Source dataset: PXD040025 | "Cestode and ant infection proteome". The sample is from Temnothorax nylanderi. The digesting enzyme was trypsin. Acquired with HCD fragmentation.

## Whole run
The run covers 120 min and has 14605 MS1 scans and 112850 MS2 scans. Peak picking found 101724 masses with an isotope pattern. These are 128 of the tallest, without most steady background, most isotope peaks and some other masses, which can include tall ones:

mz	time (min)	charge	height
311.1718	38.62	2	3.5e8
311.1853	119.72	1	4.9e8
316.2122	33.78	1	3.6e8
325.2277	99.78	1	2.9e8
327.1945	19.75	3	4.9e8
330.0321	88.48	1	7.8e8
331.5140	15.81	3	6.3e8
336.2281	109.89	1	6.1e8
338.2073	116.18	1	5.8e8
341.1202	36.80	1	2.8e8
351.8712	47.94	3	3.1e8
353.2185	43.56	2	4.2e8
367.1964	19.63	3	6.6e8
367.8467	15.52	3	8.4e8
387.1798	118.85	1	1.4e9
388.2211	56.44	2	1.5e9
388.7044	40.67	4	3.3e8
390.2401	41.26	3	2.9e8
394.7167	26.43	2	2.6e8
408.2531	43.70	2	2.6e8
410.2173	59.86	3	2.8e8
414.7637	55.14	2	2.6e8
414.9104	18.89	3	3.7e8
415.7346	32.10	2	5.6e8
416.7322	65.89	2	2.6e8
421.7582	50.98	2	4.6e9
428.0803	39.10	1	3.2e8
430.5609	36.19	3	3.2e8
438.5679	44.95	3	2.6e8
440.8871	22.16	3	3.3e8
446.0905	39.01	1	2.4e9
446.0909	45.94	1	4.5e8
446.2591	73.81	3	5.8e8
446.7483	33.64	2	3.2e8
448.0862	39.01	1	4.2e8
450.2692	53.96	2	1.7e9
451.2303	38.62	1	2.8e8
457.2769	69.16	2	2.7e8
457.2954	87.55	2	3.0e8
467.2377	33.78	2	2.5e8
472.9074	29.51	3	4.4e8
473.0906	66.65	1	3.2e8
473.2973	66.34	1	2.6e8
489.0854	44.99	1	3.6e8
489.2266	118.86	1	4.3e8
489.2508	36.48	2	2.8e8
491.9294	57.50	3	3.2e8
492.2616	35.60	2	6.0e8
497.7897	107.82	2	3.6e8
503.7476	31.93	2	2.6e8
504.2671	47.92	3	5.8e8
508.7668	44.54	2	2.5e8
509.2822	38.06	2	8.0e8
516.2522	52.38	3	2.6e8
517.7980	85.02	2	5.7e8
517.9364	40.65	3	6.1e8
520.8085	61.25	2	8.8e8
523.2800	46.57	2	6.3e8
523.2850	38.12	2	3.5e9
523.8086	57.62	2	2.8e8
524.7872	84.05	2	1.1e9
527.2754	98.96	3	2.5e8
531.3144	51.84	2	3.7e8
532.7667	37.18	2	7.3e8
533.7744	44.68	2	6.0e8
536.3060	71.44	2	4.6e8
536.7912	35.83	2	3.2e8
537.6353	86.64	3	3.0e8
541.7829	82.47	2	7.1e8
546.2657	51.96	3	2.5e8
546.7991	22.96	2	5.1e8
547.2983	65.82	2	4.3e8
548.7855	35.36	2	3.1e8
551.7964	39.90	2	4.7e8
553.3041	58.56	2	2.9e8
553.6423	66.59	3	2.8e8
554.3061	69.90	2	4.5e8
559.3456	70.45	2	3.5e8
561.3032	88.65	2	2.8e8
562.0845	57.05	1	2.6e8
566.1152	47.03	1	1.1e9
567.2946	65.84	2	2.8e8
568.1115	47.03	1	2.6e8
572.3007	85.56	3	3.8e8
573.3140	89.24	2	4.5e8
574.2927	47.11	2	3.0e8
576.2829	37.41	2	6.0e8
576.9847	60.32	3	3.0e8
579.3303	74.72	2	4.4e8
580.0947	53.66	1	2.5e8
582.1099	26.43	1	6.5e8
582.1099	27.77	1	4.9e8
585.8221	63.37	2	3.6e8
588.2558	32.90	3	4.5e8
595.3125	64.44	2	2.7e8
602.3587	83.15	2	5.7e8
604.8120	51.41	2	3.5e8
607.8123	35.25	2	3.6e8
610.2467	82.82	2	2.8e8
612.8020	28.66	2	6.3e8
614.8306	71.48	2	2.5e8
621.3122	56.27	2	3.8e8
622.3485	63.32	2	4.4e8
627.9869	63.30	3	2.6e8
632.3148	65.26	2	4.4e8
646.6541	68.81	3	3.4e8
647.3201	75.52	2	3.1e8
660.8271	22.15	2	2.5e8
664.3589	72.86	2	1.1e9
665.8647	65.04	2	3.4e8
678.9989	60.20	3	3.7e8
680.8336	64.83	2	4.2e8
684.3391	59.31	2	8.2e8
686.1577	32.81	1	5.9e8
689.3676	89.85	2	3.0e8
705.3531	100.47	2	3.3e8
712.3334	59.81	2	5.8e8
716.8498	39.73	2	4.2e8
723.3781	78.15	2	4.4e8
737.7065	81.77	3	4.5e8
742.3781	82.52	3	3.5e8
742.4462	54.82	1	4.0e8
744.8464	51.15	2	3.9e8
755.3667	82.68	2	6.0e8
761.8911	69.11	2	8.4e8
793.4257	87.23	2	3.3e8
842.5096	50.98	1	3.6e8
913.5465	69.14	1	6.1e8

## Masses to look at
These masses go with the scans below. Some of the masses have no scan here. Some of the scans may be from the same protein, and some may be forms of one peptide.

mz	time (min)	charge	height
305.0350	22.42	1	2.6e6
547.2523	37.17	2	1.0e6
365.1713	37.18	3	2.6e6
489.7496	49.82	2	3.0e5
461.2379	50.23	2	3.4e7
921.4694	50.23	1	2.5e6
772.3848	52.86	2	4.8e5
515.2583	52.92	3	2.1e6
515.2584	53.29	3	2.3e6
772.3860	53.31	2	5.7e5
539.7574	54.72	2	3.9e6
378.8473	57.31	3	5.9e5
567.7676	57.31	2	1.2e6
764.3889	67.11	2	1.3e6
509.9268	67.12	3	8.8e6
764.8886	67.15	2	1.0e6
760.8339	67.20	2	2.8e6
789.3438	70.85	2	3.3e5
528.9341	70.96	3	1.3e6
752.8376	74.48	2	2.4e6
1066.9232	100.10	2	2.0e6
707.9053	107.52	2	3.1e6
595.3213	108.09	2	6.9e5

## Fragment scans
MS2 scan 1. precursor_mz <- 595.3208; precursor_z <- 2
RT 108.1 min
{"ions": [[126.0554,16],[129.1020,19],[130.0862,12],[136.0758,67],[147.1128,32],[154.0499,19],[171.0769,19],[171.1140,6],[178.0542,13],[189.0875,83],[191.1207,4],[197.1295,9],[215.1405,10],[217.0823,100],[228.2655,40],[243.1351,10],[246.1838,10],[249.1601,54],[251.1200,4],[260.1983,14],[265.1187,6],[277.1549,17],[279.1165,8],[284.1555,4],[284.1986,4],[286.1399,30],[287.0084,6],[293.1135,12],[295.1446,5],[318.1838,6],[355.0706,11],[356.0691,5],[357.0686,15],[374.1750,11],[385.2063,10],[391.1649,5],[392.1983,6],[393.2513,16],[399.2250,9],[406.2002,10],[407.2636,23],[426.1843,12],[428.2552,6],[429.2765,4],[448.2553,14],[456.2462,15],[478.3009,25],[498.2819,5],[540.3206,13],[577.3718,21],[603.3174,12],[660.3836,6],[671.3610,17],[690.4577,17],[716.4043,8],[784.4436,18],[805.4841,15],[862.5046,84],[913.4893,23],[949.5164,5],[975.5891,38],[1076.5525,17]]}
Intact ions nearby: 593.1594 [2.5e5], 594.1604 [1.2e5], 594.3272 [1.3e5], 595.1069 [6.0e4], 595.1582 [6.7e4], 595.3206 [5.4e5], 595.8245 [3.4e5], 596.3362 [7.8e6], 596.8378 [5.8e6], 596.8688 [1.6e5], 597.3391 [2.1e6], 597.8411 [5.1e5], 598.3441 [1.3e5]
Proposed peptides:
1. IYELMFFVK 99%
From: Arylphorin subunit alpha (DBV15_08815, A0A4S2KEL9, Temnothorax longispinosus)
What each peak is:
y1	147.1128
y2	246.1838
y3	393.2513
y4	540.3206
y5	671.3610
y6	784.4436
y7	913.4893
y8	1076.5525
b2	277.1549
b3	406.2002
y1-H2O	129.1020
y1-NH3	130.0862
a2	249.1601
internal ELM	374.1750
internal MFF	426.1843
imm Y	136.0758

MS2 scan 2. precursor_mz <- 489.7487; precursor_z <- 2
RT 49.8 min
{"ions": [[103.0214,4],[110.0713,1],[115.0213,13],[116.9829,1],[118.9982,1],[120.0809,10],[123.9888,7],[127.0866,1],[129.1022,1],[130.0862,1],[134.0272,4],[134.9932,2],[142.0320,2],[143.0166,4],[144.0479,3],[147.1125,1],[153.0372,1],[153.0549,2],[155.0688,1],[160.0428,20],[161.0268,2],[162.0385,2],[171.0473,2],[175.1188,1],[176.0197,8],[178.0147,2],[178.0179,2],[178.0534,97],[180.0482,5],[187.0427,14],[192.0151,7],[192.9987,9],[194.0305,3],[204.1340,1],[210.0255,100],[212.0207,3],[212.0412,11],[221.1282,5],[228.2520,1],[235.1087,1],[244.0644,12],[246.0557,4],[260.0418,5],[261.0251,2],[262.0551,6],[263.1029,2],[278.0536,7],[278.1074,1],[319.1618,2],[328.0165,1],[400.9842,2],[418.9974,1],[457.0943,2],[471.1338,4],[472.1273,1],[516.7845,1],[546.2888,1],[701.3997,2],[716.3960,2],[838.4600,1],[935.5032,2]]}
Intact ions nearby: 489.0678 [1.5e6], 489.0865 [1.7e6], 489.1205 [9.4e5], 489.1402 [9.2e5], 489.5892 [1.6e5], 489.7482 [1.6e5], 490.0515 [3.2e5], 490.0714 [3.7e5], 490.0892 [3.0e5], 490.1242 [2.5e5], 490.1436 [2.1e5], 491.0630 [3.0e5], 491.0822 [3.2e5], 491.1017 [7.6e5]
Proposed peptides:
1. FDAVNID[+57.0215]K 40%
2. none of these 60%
From: a variant or close relative of Arylphorin subunit alpha (DBV15_08815, A0A4S2KEL9, Temnothorax longispinosus), if the peptide is right
What each peak is:
y1	147.1125
y2	319.1618
y4	546.2888
y6	716.3960
b2	263.1029
y1-H2O	129.1022
y1-NH3	130.0862
a2	235.1087
imm F	120.0809

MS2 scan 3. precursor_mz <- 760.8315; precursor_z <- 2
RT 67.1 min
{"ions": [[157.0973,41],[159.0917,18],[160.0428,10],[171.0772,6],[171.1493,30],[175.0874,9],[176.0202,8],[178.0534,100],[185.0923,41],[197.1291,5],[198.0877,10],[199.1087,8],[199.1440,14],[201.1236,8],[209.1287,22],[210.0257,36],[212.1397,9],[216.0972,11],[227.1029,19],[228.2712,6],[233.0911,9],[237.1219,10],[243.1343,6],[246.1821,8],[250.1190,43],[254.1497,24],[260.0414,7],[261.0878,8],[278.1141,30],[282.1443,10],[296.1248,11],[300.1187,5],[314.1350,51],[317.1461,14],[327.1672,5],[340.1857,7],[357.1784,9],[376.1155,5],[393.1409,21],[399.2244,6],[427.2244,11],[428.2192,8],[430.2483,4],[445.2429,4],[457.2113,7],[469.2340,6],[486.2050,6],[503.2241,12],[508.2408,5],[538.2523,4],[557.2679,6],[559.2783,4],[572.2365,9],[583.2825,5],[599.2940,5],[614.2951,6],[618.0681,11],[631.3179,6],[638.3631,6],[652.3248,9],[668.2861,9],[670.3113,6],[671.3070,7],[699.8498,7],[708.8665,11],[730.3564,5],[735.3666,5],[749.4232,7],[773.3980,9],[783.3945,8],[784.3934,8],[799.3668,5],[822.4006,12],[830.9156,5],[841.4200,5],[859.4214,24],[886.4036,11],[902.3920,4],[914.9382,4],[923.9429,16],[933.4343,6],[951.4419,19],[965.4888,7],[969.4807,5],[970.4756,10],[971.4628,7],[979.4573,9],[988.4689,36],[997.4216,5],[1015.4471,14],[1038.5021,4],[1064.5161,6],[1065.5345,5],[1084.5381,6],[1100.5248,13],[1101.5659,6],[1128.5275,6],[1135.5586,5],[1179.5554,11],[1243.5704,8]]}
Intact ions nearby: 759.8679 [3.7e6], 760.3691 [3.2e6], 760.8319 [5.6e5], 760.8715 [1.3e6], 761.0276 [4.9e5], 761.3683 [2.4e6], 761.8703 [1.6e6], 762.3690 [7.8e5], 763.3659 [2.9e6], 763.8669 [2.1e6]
Proposed peptides:
1. NYDIESNIDM[+15.9949]YK 99%
From: Arylphorin subunit alpha (DBV15_08815, A0A4S2KEL9, Temnothorax longispinosus)
What each peak is:
y3	457.2113
y4	572.2365
y6	799.3668
y7	886.4036
y8	1015.4471
y9	1128.5275
y10	1243.5704
b2	278.1141
b3	393.1409
y4-CH4SO	508.2408
y5-NH3	668.2861
y6-CH4SO	735.3666
y7-CH4SO	822.4006
y8-CH4SO	951.4419
y8-H2O	997.4216
y10-CH4SO	1179.5554
b2-NH3	261.0878
b3-NH3	376.1155
a2	250.1190

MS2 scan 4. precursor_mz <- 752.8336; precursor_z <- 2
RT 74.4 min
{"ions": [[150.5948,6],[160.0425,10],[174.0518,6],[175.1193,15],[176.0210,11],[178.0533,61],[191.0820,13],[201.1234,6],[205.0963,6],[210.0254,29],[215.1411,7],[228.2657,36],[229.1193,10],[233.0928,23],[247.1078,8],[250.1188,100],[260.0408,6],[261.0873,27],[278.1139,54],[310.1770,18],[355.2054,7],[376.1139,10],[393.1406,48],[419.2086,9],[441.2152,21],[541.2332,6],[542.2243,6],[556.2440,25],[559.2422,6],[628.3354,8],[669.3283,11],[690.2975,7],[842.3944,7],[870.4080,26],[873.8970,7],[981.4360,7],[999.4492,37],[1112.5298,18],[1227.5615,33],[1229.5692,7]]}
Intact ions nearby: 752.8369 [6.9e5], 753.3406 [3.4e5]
Compared with scan 3, the neutral mass is about 16.00 Da lighter. Recurring here: that scan's b2 and b3. Moved by the same mass: scan 3's y3 to 441.2152, y4 to 556.2440, y7 to 870.4080, y8 to 999.4492, y9 to 1112.5298.
Proposed peptides:
1. NYDIESNIDMYK 99%
From: Arylphorin subunit alpha (DBV15_08815, A0A4S2KEL9, Temnothorax longispinosus)
What each peak is:
y2	310.1770
y3	441.2152
y4	556.2440
y5	669.3283
y7	870.4080
y8	999.4492
y9	1112.5298
y10	1227.5615
b2	278.1139
b3	393.1406
y8-H2O	981.4360
b2-NH3	261.0873
b3-NH3	376.1139
a2	250.1188
internal DI-CO	201.1234
internal DI	229.1193

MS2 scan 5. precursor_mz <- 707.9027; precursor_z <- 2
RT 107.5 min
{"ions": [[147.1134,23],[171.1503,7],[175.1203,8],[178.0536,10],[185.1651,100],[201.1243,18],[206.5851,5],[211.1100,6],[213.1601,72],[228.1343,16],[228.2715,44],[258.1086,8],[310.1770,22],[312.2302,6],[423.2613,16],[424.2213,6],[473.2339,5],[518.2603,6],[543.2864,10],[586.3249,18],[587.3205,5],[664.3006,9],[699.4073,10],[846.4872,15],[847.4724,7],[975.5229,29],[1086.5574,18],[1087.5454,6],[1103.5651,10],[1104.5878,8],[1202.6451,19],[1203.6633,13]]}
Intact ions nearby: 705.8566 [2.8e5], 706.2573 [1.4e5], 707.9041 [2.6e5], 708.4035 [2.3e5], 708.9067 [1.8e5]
Proposed peptides:
1. LVVQEFLYLYK 99%
From: Arylphorin subunit alpha (DBV15_08815, A0A4S2KEL9, Temnothorax longispinosus)
What each peak is:
y1	147.1134
y2	310.1770
y3	423.2613
y4	586.3249
y5	699.4073
y6	846.4872
y7	975.5229
y9	1202.6451
b2	213.1601
b3	312.2302
y8-NH3	1086.5574
y8-H2O(2+)	543.2864
a2	185.1651
internal VQ	228.1343
internal QE	258.1086
internal FLY	424.2213
internal QEFL	518.2603

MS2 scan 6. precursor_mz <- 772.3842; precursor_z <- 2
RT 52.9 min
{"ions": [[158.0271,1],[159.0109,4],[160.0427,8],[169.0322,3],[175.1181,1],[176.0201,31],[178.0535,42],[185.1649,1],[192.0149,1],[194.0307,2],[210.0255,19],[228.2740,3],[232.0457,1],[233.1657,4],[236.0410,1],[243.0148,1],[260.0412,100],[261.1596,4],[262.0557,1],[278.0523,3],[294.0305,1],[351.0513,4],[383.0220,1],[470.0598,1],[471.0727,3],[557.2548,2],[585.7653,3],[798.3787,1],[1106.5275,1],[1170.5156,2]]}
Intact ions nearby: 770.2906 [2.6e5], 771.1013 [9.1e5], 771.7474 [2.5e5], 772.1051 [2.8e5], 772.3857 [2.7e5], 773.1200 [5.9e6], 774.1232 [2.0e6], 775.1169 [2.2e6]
Proposed peptides:
1. IFLGPAM[+15.9949]GDVHNEK 90%
From: a variant or close relative of Arylphorin subunit alpha (DBV15_08815, A0A4S2KEL9, Temnothorax longispinosus)
What each peak is:
y7	798.3787
y10(2+)	557.2548
y11	1170.5156
y11(2+)	585.7653
b2	261.1596
y11-CH4SO	1106.5275
a2	233.1657

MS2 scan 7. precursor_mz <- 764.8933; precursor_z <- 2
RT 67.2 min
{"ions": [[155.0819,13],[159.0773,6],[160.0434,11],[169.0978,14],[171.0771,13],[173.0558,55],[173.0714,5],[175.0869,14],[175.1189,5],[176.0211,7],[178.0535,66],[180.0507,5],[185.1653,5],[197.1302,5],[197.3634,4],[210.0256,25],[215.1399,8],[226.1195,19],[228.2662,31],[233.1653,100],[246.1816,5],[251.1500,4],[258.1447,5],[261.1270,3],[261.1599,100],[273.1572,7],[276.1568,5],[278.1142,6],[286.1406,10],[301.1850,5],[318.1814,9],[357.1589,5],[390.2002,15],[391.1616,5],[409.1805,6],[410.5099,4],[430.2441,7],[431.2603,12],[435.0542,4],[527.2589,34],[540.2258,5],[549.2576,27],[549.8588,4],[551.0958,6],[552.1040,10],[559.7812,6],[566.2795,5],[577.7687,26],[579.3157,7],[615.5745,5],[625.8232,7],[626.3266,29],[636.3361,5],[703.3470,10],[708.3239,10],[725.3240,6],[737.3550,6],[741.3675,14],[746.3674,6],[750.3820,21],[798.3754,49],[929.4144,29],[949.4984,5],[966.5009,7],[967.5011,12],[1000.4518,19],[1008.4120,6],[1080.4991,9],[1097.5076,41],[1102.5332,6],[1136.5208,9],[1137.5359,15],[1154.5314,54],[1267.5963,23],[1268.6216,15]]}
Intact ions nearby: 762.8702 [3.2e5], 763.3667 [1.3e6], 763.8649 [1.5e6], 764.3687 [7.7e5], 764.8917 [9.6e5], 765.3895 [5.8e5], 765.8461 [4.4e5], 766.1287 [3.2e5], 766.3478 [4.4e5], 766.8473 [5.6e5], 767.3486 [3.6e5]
Proposed peptides:
1. IFLGPAMGDVHNEK at M+1 90%
From: a variant or close relative of Arylphorin subunit alpha (DBV15_08815, A0A4S2KEL9, Temnothorax longispinosus)
What each peak is:
y2	276.1568
y3	390.2002
y4	527.2589
y5	626.3266
y7	798.3754
y8	929.4144
y9	1000.4518
y10	1097.5076
y10(2+)	549.2576
y11	1154.5314
y11(2+)	577.7687
b2	261.1599
b4	431.2603
y2-H2O	258.1447
y11-H2O	1136.5208
a2	233.1653
internal GP	155.0819
internal PA	169.0978
internal GD	173.0558
internal GPA	226.1195
internal FLG	318.1814
internal GPAM	357.1589
internal GDVH	409.1805

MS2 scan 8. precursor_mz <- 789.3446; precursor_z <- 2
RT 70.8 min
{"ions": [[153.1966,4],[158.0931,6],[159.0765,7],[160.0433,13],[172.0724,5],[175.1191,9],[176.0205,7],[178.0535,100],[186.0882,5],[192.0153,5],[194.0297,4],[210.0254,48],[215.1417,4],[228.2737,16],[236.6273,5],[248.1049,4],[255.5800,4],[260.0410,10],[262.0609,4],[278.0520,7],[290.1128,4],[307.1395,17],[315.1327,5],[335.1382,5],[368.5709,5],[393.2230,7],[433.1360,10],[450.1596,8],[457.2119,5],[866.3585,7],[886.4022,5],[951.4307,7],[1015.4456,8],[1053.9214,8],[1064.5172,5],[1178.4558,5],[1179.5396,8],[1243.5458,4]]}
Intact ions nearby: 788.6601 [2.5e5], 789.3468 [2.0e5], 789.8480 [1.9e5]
Compared with scan 3, the neutral mass is about 57.03 Da heavier. The peaks in common include that scan's y3, y7, y8 and y10. Shifted by that mass: scan 3's b2 to 335.1382, b3 to 450.1596.
Proposed peptides:
1. [+57.0215]-NYDIESNIDM[+15.9949]YK 85%
2. none of these 15%
From: Arylphorin subunit alpha (DBV15_08815, A0A4S2KEL9, Temnothorax longispinosus)
What each peak is:
y3	457.2119
y7	886.4022
y8	1015.4456
y10	1243.5458
b1	172.0724
b2	335.1382
b3	450.1596
b3-NH3	433.1360
a2	307.1395

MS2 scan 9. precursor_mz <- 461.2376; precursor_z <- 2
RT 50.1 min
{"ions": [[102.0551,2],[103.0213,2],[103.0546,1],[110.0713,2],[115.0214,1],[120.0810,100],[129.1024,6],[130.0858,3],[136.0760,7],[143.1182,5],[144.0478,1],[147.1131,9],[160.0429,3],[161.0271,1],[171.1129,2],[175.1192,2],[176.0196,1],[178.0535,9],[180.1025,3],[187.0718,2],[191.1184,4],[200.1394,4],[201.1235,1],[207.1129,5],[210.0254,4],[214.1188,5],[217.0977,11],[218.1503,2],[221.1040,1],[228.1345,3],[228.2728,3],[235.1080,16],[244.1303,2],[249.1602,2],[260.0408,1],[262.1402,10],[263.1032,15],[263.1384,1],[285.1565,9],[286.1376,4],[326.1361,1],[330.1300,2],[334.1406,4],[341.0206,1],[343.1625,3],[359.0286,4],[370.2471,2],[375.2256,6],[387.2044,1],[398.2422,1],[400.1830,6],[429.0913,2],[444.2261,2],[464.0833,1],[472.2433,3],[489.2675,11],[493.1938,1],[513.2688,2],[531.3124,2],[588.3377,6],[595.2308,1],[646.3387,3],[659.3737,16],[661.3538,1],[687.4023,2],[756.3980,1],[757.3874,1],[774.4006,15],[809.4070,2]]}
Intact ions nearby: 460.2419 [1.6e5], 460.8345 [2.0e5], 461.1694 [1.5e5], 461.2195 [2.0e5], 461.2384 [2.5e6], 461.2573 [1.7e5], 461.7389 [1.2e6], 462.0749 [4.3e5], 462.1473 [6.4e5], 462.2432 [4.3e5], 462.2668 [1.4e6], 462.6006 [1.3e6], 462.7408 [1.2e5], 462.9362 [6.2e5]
Proposed peptides:
1. FDAVNIDK 99%
From: a variant or close relative of Arylphorin subunit alpha (DBV15_08815, A0A4S2KEL9, Temnothorax longispinosus)
What each peak is:
y1	147.1131
y2	262.1402
y3	375.2256
y4	489.2675
y5	588.3377
y6	659.3737
y7	774.4006
b2	263.1032
b3	334.1406
y1-H2O	129.1024
y1-NH3	130.0858
y2-H2O	244.1303
y4-NH3	472.2433
a2	235.1080
internal AV-CO	143.1182
internal AV	171.1129
internal DA	187.0718
internal NI-CO	200.1394
internal VN	214.1188
internal NI	228.1345
internal AVN	285.1565
internal NID	343.1625
internal AVNI	398.2422
internal DAVN	400.1830
imm F	120.0810

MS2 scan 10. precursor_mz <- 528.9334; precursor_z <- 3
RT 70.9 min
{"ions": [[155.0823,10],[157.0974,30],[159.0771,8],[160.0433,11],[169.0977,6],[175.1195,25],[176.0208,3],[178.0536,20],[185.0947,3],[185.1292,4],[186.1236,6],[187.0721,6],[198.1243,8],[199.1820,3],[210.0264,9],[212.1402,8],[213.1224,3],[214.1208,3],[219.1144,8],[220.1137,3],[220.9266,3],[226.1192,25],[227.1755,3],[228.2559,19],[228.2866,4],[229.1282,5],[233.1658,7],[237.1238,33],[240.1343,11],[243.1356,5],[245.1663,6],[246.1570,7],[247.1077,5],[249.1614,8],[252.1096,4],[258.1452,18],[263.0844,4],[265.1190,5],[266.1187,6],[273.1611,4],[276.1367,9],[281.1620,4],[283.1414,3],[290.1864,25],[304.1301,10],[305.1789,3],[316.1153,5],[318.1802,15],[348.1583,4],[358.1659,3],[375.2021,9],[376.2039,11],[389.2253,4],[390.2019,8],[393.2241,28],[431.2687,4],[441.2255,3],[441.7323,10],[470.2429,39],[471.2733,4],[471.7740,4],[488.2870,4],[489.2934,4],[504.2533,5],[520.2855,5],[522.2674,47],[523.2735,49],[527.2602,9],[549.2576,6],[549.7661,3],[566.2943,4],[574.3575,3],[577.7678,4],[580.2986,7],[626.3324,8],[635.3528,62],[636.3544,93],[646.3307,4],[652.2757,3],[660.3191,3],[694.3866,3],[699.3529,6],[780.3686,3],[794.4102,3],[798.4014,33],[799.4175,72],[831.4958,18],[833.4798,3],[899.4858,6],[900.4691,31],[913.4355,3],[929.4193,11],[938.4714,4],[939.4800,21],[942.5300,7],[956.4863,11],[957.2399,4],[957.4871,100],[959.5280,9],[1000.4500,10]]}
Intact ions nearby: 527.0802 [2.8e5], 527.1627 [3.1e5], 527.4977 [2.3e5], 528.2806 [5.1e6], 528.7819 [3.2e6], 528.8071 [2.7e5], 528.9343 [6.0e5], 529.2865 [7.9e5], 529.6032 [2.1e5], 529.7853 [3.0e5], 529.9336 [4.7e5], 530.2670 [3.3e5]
Proposed peptides:
1. [+57.0215]-IFLGPAMGDVHNEK 40%
2. none of these 60%
From: a variant or close relative of Arylphorin subunit alpha (DBV15_08815, A0A4S2KEL9, Temnothorax longispinosus), if the peptide is right
What each peak is:
y3	390.2019
y4	527.2602
y5	626.3324
y8	929.4193
y9	1000.4500
y10(2+)	549.2576
y11(2+)	577.7678
b2	318.1802
b3	431.2687
b4	488.2870
y2-H2O	258.1452
y7-H2O	780.3686
a2	290.1864

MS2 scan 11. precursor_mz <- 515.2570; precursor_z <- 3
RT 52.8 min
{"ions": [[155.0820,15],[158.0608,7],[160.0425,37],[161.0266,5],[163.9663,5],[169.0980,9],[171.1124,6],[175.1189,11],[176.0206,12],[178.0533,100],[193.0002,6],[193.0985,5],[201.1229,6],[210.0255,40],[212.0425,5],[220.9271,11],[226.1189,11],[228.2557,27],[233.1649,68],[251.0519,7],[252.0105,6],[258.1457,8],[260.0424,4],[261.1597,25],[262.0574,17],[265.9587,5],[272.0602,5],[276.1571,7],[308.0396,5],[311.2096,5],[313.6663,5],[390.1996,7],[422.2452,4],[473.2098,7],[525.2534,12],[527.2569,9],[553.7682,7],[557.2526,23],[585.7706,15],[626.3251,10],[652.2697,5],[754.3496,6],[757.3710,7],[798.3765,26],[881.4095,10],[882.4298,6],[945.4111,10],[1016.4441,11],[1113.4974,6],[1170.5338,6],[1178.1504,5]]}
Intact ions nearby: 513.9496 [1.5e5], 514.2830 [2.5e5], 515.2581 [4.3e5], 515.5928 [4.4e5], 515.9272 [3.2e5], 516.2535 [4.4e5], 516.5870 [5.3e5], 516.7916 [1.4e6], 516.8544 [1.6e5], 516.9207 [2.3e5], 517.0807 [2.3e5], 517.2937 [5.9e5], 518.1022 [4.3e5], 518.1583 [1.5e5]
The same neutral mass as scan 6, at another charge and at about the same time. The peaks in common include that scan's b2, y7, y10(2+), y11 and y11(2+).
Proposed peptides:
1. IFLGPAM[+15.9949]GDVHNEK 99%
From: a variant or close relative of Arylphorin subunit alpha (DBV15_08815, A0A4S2KEL9, Temnothorax longispinosus)
What each peak is:
y2	276.1571
y3	390.1996
y4	527.2569
y5	626.3251
y5(2+)	313.6663
y7	798.3765
y8	945.4111
y8(2+)	473.2098
y9	1016.4441
y10	1113.4974
y10(2+)	557.2526
y11	1170.5338
y11(2+)	585.7706
b2	261.1597
y2-H2O	258.1457
y8-CH4SO	881.4095
y10-CH4SO(2+)	525.2534
y11-CH4SO(2+)	553.7682
a2	233.1649
internal GPA	226.1189

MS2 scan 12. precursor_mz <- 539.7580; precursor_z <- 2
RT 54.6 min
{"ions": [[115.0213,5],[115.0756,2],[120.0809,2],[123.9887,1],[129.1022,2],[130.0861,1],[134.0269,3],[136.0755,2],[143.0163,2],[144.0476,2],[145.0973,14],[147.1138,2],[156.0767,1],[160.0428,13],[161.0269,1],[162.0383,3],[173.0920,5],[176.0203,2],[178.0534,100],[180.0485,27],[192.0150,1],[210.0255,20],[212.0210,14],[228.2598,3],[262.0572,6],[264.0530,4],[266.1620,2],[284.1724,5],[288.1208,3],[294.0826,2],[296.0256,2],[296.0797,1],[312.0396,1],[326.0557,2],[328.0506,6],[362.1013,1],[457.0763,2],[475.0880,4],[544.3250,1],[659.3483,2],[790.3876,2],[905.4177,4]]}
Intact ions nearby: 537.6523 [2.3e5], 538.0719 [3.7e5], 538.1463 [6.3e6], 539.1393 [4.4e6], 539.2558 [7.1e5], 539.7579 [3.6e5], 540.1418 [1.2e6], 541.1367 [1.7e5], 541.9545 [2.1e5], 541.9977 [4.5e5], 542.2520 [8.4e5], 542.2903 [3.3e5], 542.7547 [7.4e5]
Proposed peptides:
1. TADMDFLHK at M+1 90%
From: Arylphorin subunit alpha (DBV15_08815, A0A4S2KEL9, Temnothorax longispinosus)
What each peak is:
y1	147.1138
y2	284.1724
y4	544.3250
y5	659.3483
y6	790.3876
y7	905.4177
b2	173.0920
b3	288.1208
y1-H2O	129.1022
y1-NH3	130.0861
y2-H2O	266.1620
a2	145.0973
imm F	120.0809

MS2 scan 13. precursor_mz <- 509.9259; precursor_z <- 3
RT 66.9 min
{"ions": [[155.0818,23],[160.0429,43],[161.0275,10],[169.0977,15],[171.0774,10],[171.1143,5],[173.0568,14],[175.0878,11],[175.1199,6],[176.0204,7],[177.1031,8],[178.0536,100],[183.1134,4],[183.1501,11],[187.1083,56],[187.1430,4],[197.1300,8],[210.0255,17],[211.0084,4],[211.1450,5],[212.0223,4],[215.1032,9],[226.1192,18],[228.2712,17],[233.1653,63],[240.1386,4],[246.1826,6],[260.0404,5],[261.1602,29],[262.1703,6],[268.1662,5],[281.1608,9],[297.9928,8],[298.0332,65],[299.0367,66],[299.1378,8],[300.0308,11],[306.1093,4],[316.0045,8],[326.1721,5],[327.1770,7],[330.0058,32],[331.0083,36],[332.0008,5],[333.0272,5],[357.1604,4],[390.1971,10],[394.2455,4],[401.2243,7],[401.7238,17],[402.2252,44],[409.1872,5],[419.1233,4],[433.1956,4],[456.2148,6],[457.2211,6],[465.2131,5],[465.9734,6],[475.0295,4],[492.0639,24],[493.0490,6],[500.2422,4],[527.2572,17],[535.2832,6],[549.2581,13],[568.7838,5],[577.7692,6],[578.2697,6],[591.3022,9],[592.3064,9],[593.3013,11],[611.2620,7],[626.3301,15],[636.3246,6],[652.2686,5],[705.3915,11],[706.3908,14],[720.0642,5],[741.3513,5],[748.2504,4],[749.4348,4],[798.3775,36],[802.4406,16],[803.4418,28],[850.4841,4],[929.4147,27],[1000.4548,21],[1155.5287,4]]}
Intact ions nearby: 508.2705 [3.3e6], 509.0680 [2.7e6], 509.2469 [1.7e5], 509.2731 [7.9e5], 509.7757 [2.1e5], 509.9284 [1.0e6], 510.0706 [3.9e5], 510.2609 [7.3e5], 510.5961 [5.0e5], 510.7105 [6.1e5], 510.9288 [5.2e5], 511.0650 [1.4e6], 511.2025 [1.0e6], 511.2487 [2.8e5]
Relative to scan 11, the neutral mass is about 15.99 Da lighter. The peaks in common include that scan's b2, y3, y4, y5 and y7. Moved by the same mass, divided by the ion's charge: that scan's y8 to 929.4147, y8(2+) to 465.2131, y9 to 1000.4548, y10(2+) to 549.2581, y11(2+) to 577.7692.
Proposed peptides:
1. IFLGPAMGDVHNEK 99%
From: a variant or close relative of Arylphorin subunit alpha (DBV15_08815, A0A4S2KEL9, Temnothorax longispinosus)
What each peak is:
y3	390.1971
y4	527.2572
y5	626.3301
y6	741.3513
y7	798.3775
y8	929.4147
y8(2+)	465.2131
y9	1000.4548
y10(2+)	549.2581
y11(2+)	577.7692
b2	261.1602
a2	233.1653
y11(2+) iso1	578.2697

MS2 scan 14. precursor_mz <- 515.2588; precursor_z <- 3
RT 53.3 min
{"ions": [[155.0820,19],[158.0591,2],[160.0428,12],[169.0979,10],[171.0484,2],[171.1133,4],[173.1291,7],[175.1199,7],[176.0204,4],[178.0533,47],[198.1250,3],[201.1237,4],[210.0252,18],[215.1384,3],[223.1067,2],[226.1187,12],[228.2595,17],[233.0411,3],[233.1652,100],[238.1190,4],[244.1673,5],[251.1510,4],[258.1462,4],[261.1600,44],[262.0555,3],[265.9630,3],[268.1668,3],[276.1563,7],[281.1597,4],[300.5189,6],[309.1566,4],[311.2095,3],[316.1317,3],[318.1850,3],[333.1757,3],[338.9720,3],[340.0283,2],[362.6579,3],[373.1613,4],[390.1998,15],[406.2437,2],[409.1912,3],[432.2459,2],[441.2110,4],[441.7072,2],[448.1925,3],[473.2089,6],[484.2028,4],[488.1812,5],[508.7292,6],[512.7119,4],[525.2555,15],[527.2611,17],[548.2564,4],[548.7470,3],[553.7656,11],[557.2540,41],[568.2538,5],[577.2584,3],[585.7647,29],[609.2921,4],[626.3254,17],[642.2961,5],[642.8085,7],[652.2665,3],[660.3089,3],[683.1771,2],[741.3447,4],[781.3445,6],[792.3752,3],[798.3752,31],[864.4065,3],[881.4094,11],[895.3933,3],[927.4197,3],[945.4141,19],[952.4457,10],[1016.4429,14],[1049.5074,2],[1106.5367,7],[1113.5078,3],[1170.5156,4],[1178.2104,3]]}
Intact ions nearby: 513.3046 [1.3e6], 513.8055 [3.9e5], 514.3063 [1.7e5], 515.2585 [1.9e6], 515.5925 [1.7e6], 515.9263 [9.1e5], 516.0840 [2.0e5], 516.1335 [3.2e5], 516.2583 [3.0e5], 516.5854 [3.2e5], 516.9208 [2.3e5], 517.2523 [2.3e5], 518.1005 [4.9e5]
The same neutral mass as scan 6, at another charge and at about the same time. Shared peaks include scan 6's b2, y7, y10(2+), y11 and y11(2+).
Proposed peptides:
1. IFLGPAM[+15.9949]GDVHNEK 99%
From: a variant or close relative of Arylphorin subunit alpha (DBV15_08815, A0A4S2KEL9, Temnothorax longispinosus)
What each peak is:
y2	276.1563
y3	390.1998
y4	527.2611
y5	626.3254
y6	741.3447
y7	798.3752
y8	945.4141
y8(2+)	473.2089
y9	1016.4429
y9(2+)	508.7292
y10	1113.5078
y10(2+)	557.2540
y11	1170.5156
y11(2+)	585.7647
y12(2+)	642.2961
b2	261.1600
y2-H2O	258.1462
y5-NH3	609.2921
y7-NH3	781.3445
y8-CH4SO	881.4094
y8-CH4SO(2+)	441.2110
y9-CH4SO	952.4457
y10-CH4SO	1049.5074
y10-CH4SO(2+)	525.2555
y10-H2O(2+)	548.2564
y10-NH3(2+)	548.7470
y11-CH4SO(2+)	553.7656
y11-NH3(2+)	577.2584
a2	233.1652
internal GP	155.0820
internal PA	169.0979
internal LG	171.1133
internal GPA	226.1187
internal LGP	268.1668
internal PAM[+15.9949]	316.1317
internal PAM[+15.9949]GD	488.1812

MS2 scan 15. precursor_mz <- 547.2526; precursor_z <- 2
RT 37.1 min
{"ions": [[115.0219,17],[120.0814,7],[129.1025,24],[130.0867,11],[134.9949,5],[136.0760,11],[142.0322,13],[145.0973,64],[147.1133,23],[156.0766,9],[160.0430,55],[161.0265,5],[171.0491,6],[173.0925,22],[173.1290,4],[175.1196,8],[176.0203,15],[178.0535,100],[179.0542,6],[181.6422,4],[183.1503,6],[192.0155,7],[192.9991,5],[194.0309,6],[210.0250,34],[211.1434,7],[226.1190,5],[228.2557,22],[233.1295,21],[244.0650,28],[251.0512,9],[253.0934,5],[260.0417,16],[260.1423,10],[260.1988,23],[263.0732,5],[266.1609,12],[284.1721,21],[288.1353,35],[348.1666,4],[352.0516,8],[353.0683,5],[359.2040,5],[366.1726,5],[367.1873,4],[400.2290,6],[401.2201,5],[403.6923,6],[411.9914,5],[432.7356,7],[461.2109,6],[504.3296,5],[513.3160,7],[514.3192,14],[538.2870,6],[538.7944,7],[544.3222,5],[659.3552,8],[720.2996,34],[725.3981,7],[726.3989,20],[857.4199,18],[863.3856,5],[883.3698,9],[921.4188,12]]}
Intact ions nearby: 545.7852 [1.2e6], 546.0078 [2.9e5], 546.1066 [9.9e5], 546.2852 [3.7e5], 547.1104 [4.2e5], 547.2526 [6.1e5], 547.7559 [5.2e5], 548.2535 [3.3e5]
Proposed peptides:
1. TADM[+15.9949]DFLHK 90%
From: Arylphorin subunit alpha (DBV15_08815, A0A4S2KEL9, Temnothorax longispinosus)
What each peak is:
y1	147.1133
y2	284.1721
y4	544.3222
y5	659.3552
y6(2+)	403.6923
y7	921.4188
y7(2+)	461.2109
b2	173.0925
y1-H2O	129.1025
y1-NH3	130.0867
y2-H2O	266.1609
y7-CH4SO	857.4199
a2	145.0973
imm F	120.0814

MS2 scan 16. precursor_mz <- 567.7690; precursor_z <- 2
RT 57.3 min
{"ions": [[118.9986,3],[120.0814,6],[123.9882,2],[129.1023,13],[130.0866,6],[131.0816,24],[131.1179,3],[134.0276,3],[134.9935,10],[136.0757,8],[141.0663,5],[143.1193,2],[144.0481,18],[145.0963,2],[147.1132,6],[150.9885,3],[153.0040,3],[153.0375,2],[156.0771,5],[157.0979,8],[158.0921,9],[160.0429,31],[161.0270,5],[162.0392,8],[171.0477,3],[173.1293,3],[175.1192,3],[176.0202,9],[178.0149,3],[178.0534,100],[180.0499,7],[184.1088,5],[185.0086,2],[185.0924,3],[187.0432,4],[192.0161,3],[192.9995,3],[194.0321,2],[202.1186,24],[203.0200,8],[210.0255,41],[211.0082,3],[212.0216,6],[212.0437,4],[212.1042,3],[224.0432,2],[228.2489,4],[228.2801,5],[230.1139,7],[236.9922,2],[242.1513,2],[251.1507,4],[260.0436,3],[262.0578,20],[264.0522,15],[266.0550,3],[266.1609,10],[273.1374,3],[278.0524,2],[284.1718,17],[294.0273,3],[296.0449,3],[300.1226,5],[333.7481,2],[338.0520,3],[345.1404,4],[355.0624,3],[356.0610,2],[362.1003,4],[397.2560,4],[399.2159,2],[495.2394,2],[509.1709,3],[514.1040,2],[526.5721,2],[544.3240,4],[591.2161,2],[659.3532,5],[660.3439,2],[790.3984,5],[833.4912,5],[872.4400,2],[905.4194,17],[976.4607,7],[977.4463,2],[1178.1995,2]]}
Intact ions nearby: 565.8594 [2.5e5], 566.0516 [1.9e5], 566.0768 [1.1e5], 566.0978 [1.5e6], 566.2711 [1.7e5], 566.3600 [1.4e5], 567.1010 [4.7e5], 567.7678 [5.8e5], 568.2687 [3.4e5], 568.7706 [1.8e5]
Compared with scan 15, the neutral mass is about 41.03 Da heavier. Shared peaks include that scan's y1, y2, y4 and y5.
Proposed peptides:
1. [+57.0215]-TADMDFLHK 85%
2. none of these 15%
From: Arylphorin subunit alpha (DBV15_08815, A0A4S2KEL9, Temnothorax longispinosus)
What each peak is:
y1	147.1132
y2	284.1718
y3	397.2560
y4	544.3240
y5	659.3532
y6	790.3984
y7	905.4194
y8	976.4607
b2	230.1139
b3	345.1404
y1-H2O	129.1023
y1-NH3	130.0866
y2-H2O	266.1609
b2-H2O	212.1042
a1	131.0816
a2	202.1186
internal DMD	362.1003
internal DMDF	509.1709
imm F	120.0814

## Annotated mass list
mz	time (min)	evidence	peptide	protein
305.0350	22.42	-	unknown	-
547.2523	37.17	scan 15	TADM[+15.9949]DFLHK	Arylphorin subunit alpha (A0A4S2KEL9)
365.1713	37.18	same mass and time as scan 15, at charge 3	TADM[+15.9949]DFLHK	Arylphorin subunit alpha (A0A4S2KEL9)
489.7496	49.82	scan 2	FDAVNID[+57.0215]K (only a guess)	a variant or close relative of Arylphorin subunit alpha (A0A4S2KEL9), if the peptide is right
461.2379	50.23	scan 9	FDAVNIDK	a variant or close relative of Arylphorin subunit alpha (A0A4S2KEL9)
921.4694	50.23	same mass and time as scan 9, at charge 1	FDAVNIDK	a variant or close relative of Arylphorin subunit alpha (A0A4S2KEL9)
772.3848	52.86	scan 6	IFLGPAM[+15.9949]GDVHNEK	a variant or close relative of Arylphorin subunit alpha (A0A4S2KEL9)
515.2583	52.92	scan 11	IFLGPAM[+15.9949]GDVHNEK	a variant or close relative of Arylphorin subunit alpha (A0A4S2KEL9)
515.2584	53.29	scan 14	IFLGPAM[+15.9949]GDVHNEK	a variant or close relative of Arylphorin subunit alpha (A0A4S2KEL9)
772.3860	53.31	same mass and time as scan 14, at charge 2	IFLGPAM[+15.9949]GDVHNEK	a variant or close relative of Arylphorin subunit alpha (A0A4S2KEL9)
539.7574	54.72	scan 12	TADMDFLHK at M+1	Arylphorin subunit alpha (A0A4S2KEL9)
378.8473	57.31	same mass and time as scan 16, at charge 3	[+57.0215]-TADMDFLHK	Arylphorin subunit alpha (A0A4S2KEL9)
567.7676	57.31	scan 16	[+57.0215]-TADMDFLHK	Arylphorin subunit alpha (A0A4S2KEL9)
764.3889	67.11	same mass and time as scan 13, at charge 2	IFLGPAMGDVHNEK	a variant or close relative of Arylphorin subunit alpha (A0A4S2KEL9)
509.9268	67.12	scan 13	IFLGPAMGDVHNEK	a variant or close relative of Arylphorin subunit alpha (A0A4S2KEL9)
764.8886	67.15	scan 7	IFLGPAMGDVHNEK at M+1	a variant or close relative of Arylphorin subunit alpha (A0A4S2KEL9)
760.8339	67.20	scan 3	NYDIESNIDM[+15.9949]YK	Arylphorin subunit alpha (A0A4S2KEL9)
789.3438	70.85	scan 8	[+57.0215]-NYDIESNIDM[+15.9949]YK	Arylphorin subunit alpha (A0A4S2KEL9)
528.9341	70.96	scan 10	[+57.0215]-IFLGPAMGDVHNEK (only a guess)	a variant or close relative of Arylphorin subunit alpha (A0A4S2KEL9), if the peptide is right
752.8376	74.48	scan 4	NYDIESNIDMYK	Arylphorin subunit alpha (A0A4S2KEL9)
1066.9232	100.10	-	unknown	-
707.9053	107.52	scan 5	LVVQEFLYLYK	Arylphorin subunit alpha (A0A4S2KEL9)
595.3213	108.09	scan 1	IYELMFFVK	Arylphorin subunit alpha (A0A4S2KEL9)

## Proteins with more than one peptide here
- Scans 1, 3, 4, 5, 6, 7, 8, 9, 11, 12, 13, 14, 15 and 16: 6 peptides of Arylphorin subunit alpha (DBV15_08815, A0A4S2KEL9, Temnothorax longispinosus) or of its close relatives. Scans 2 and 10 may belong here too.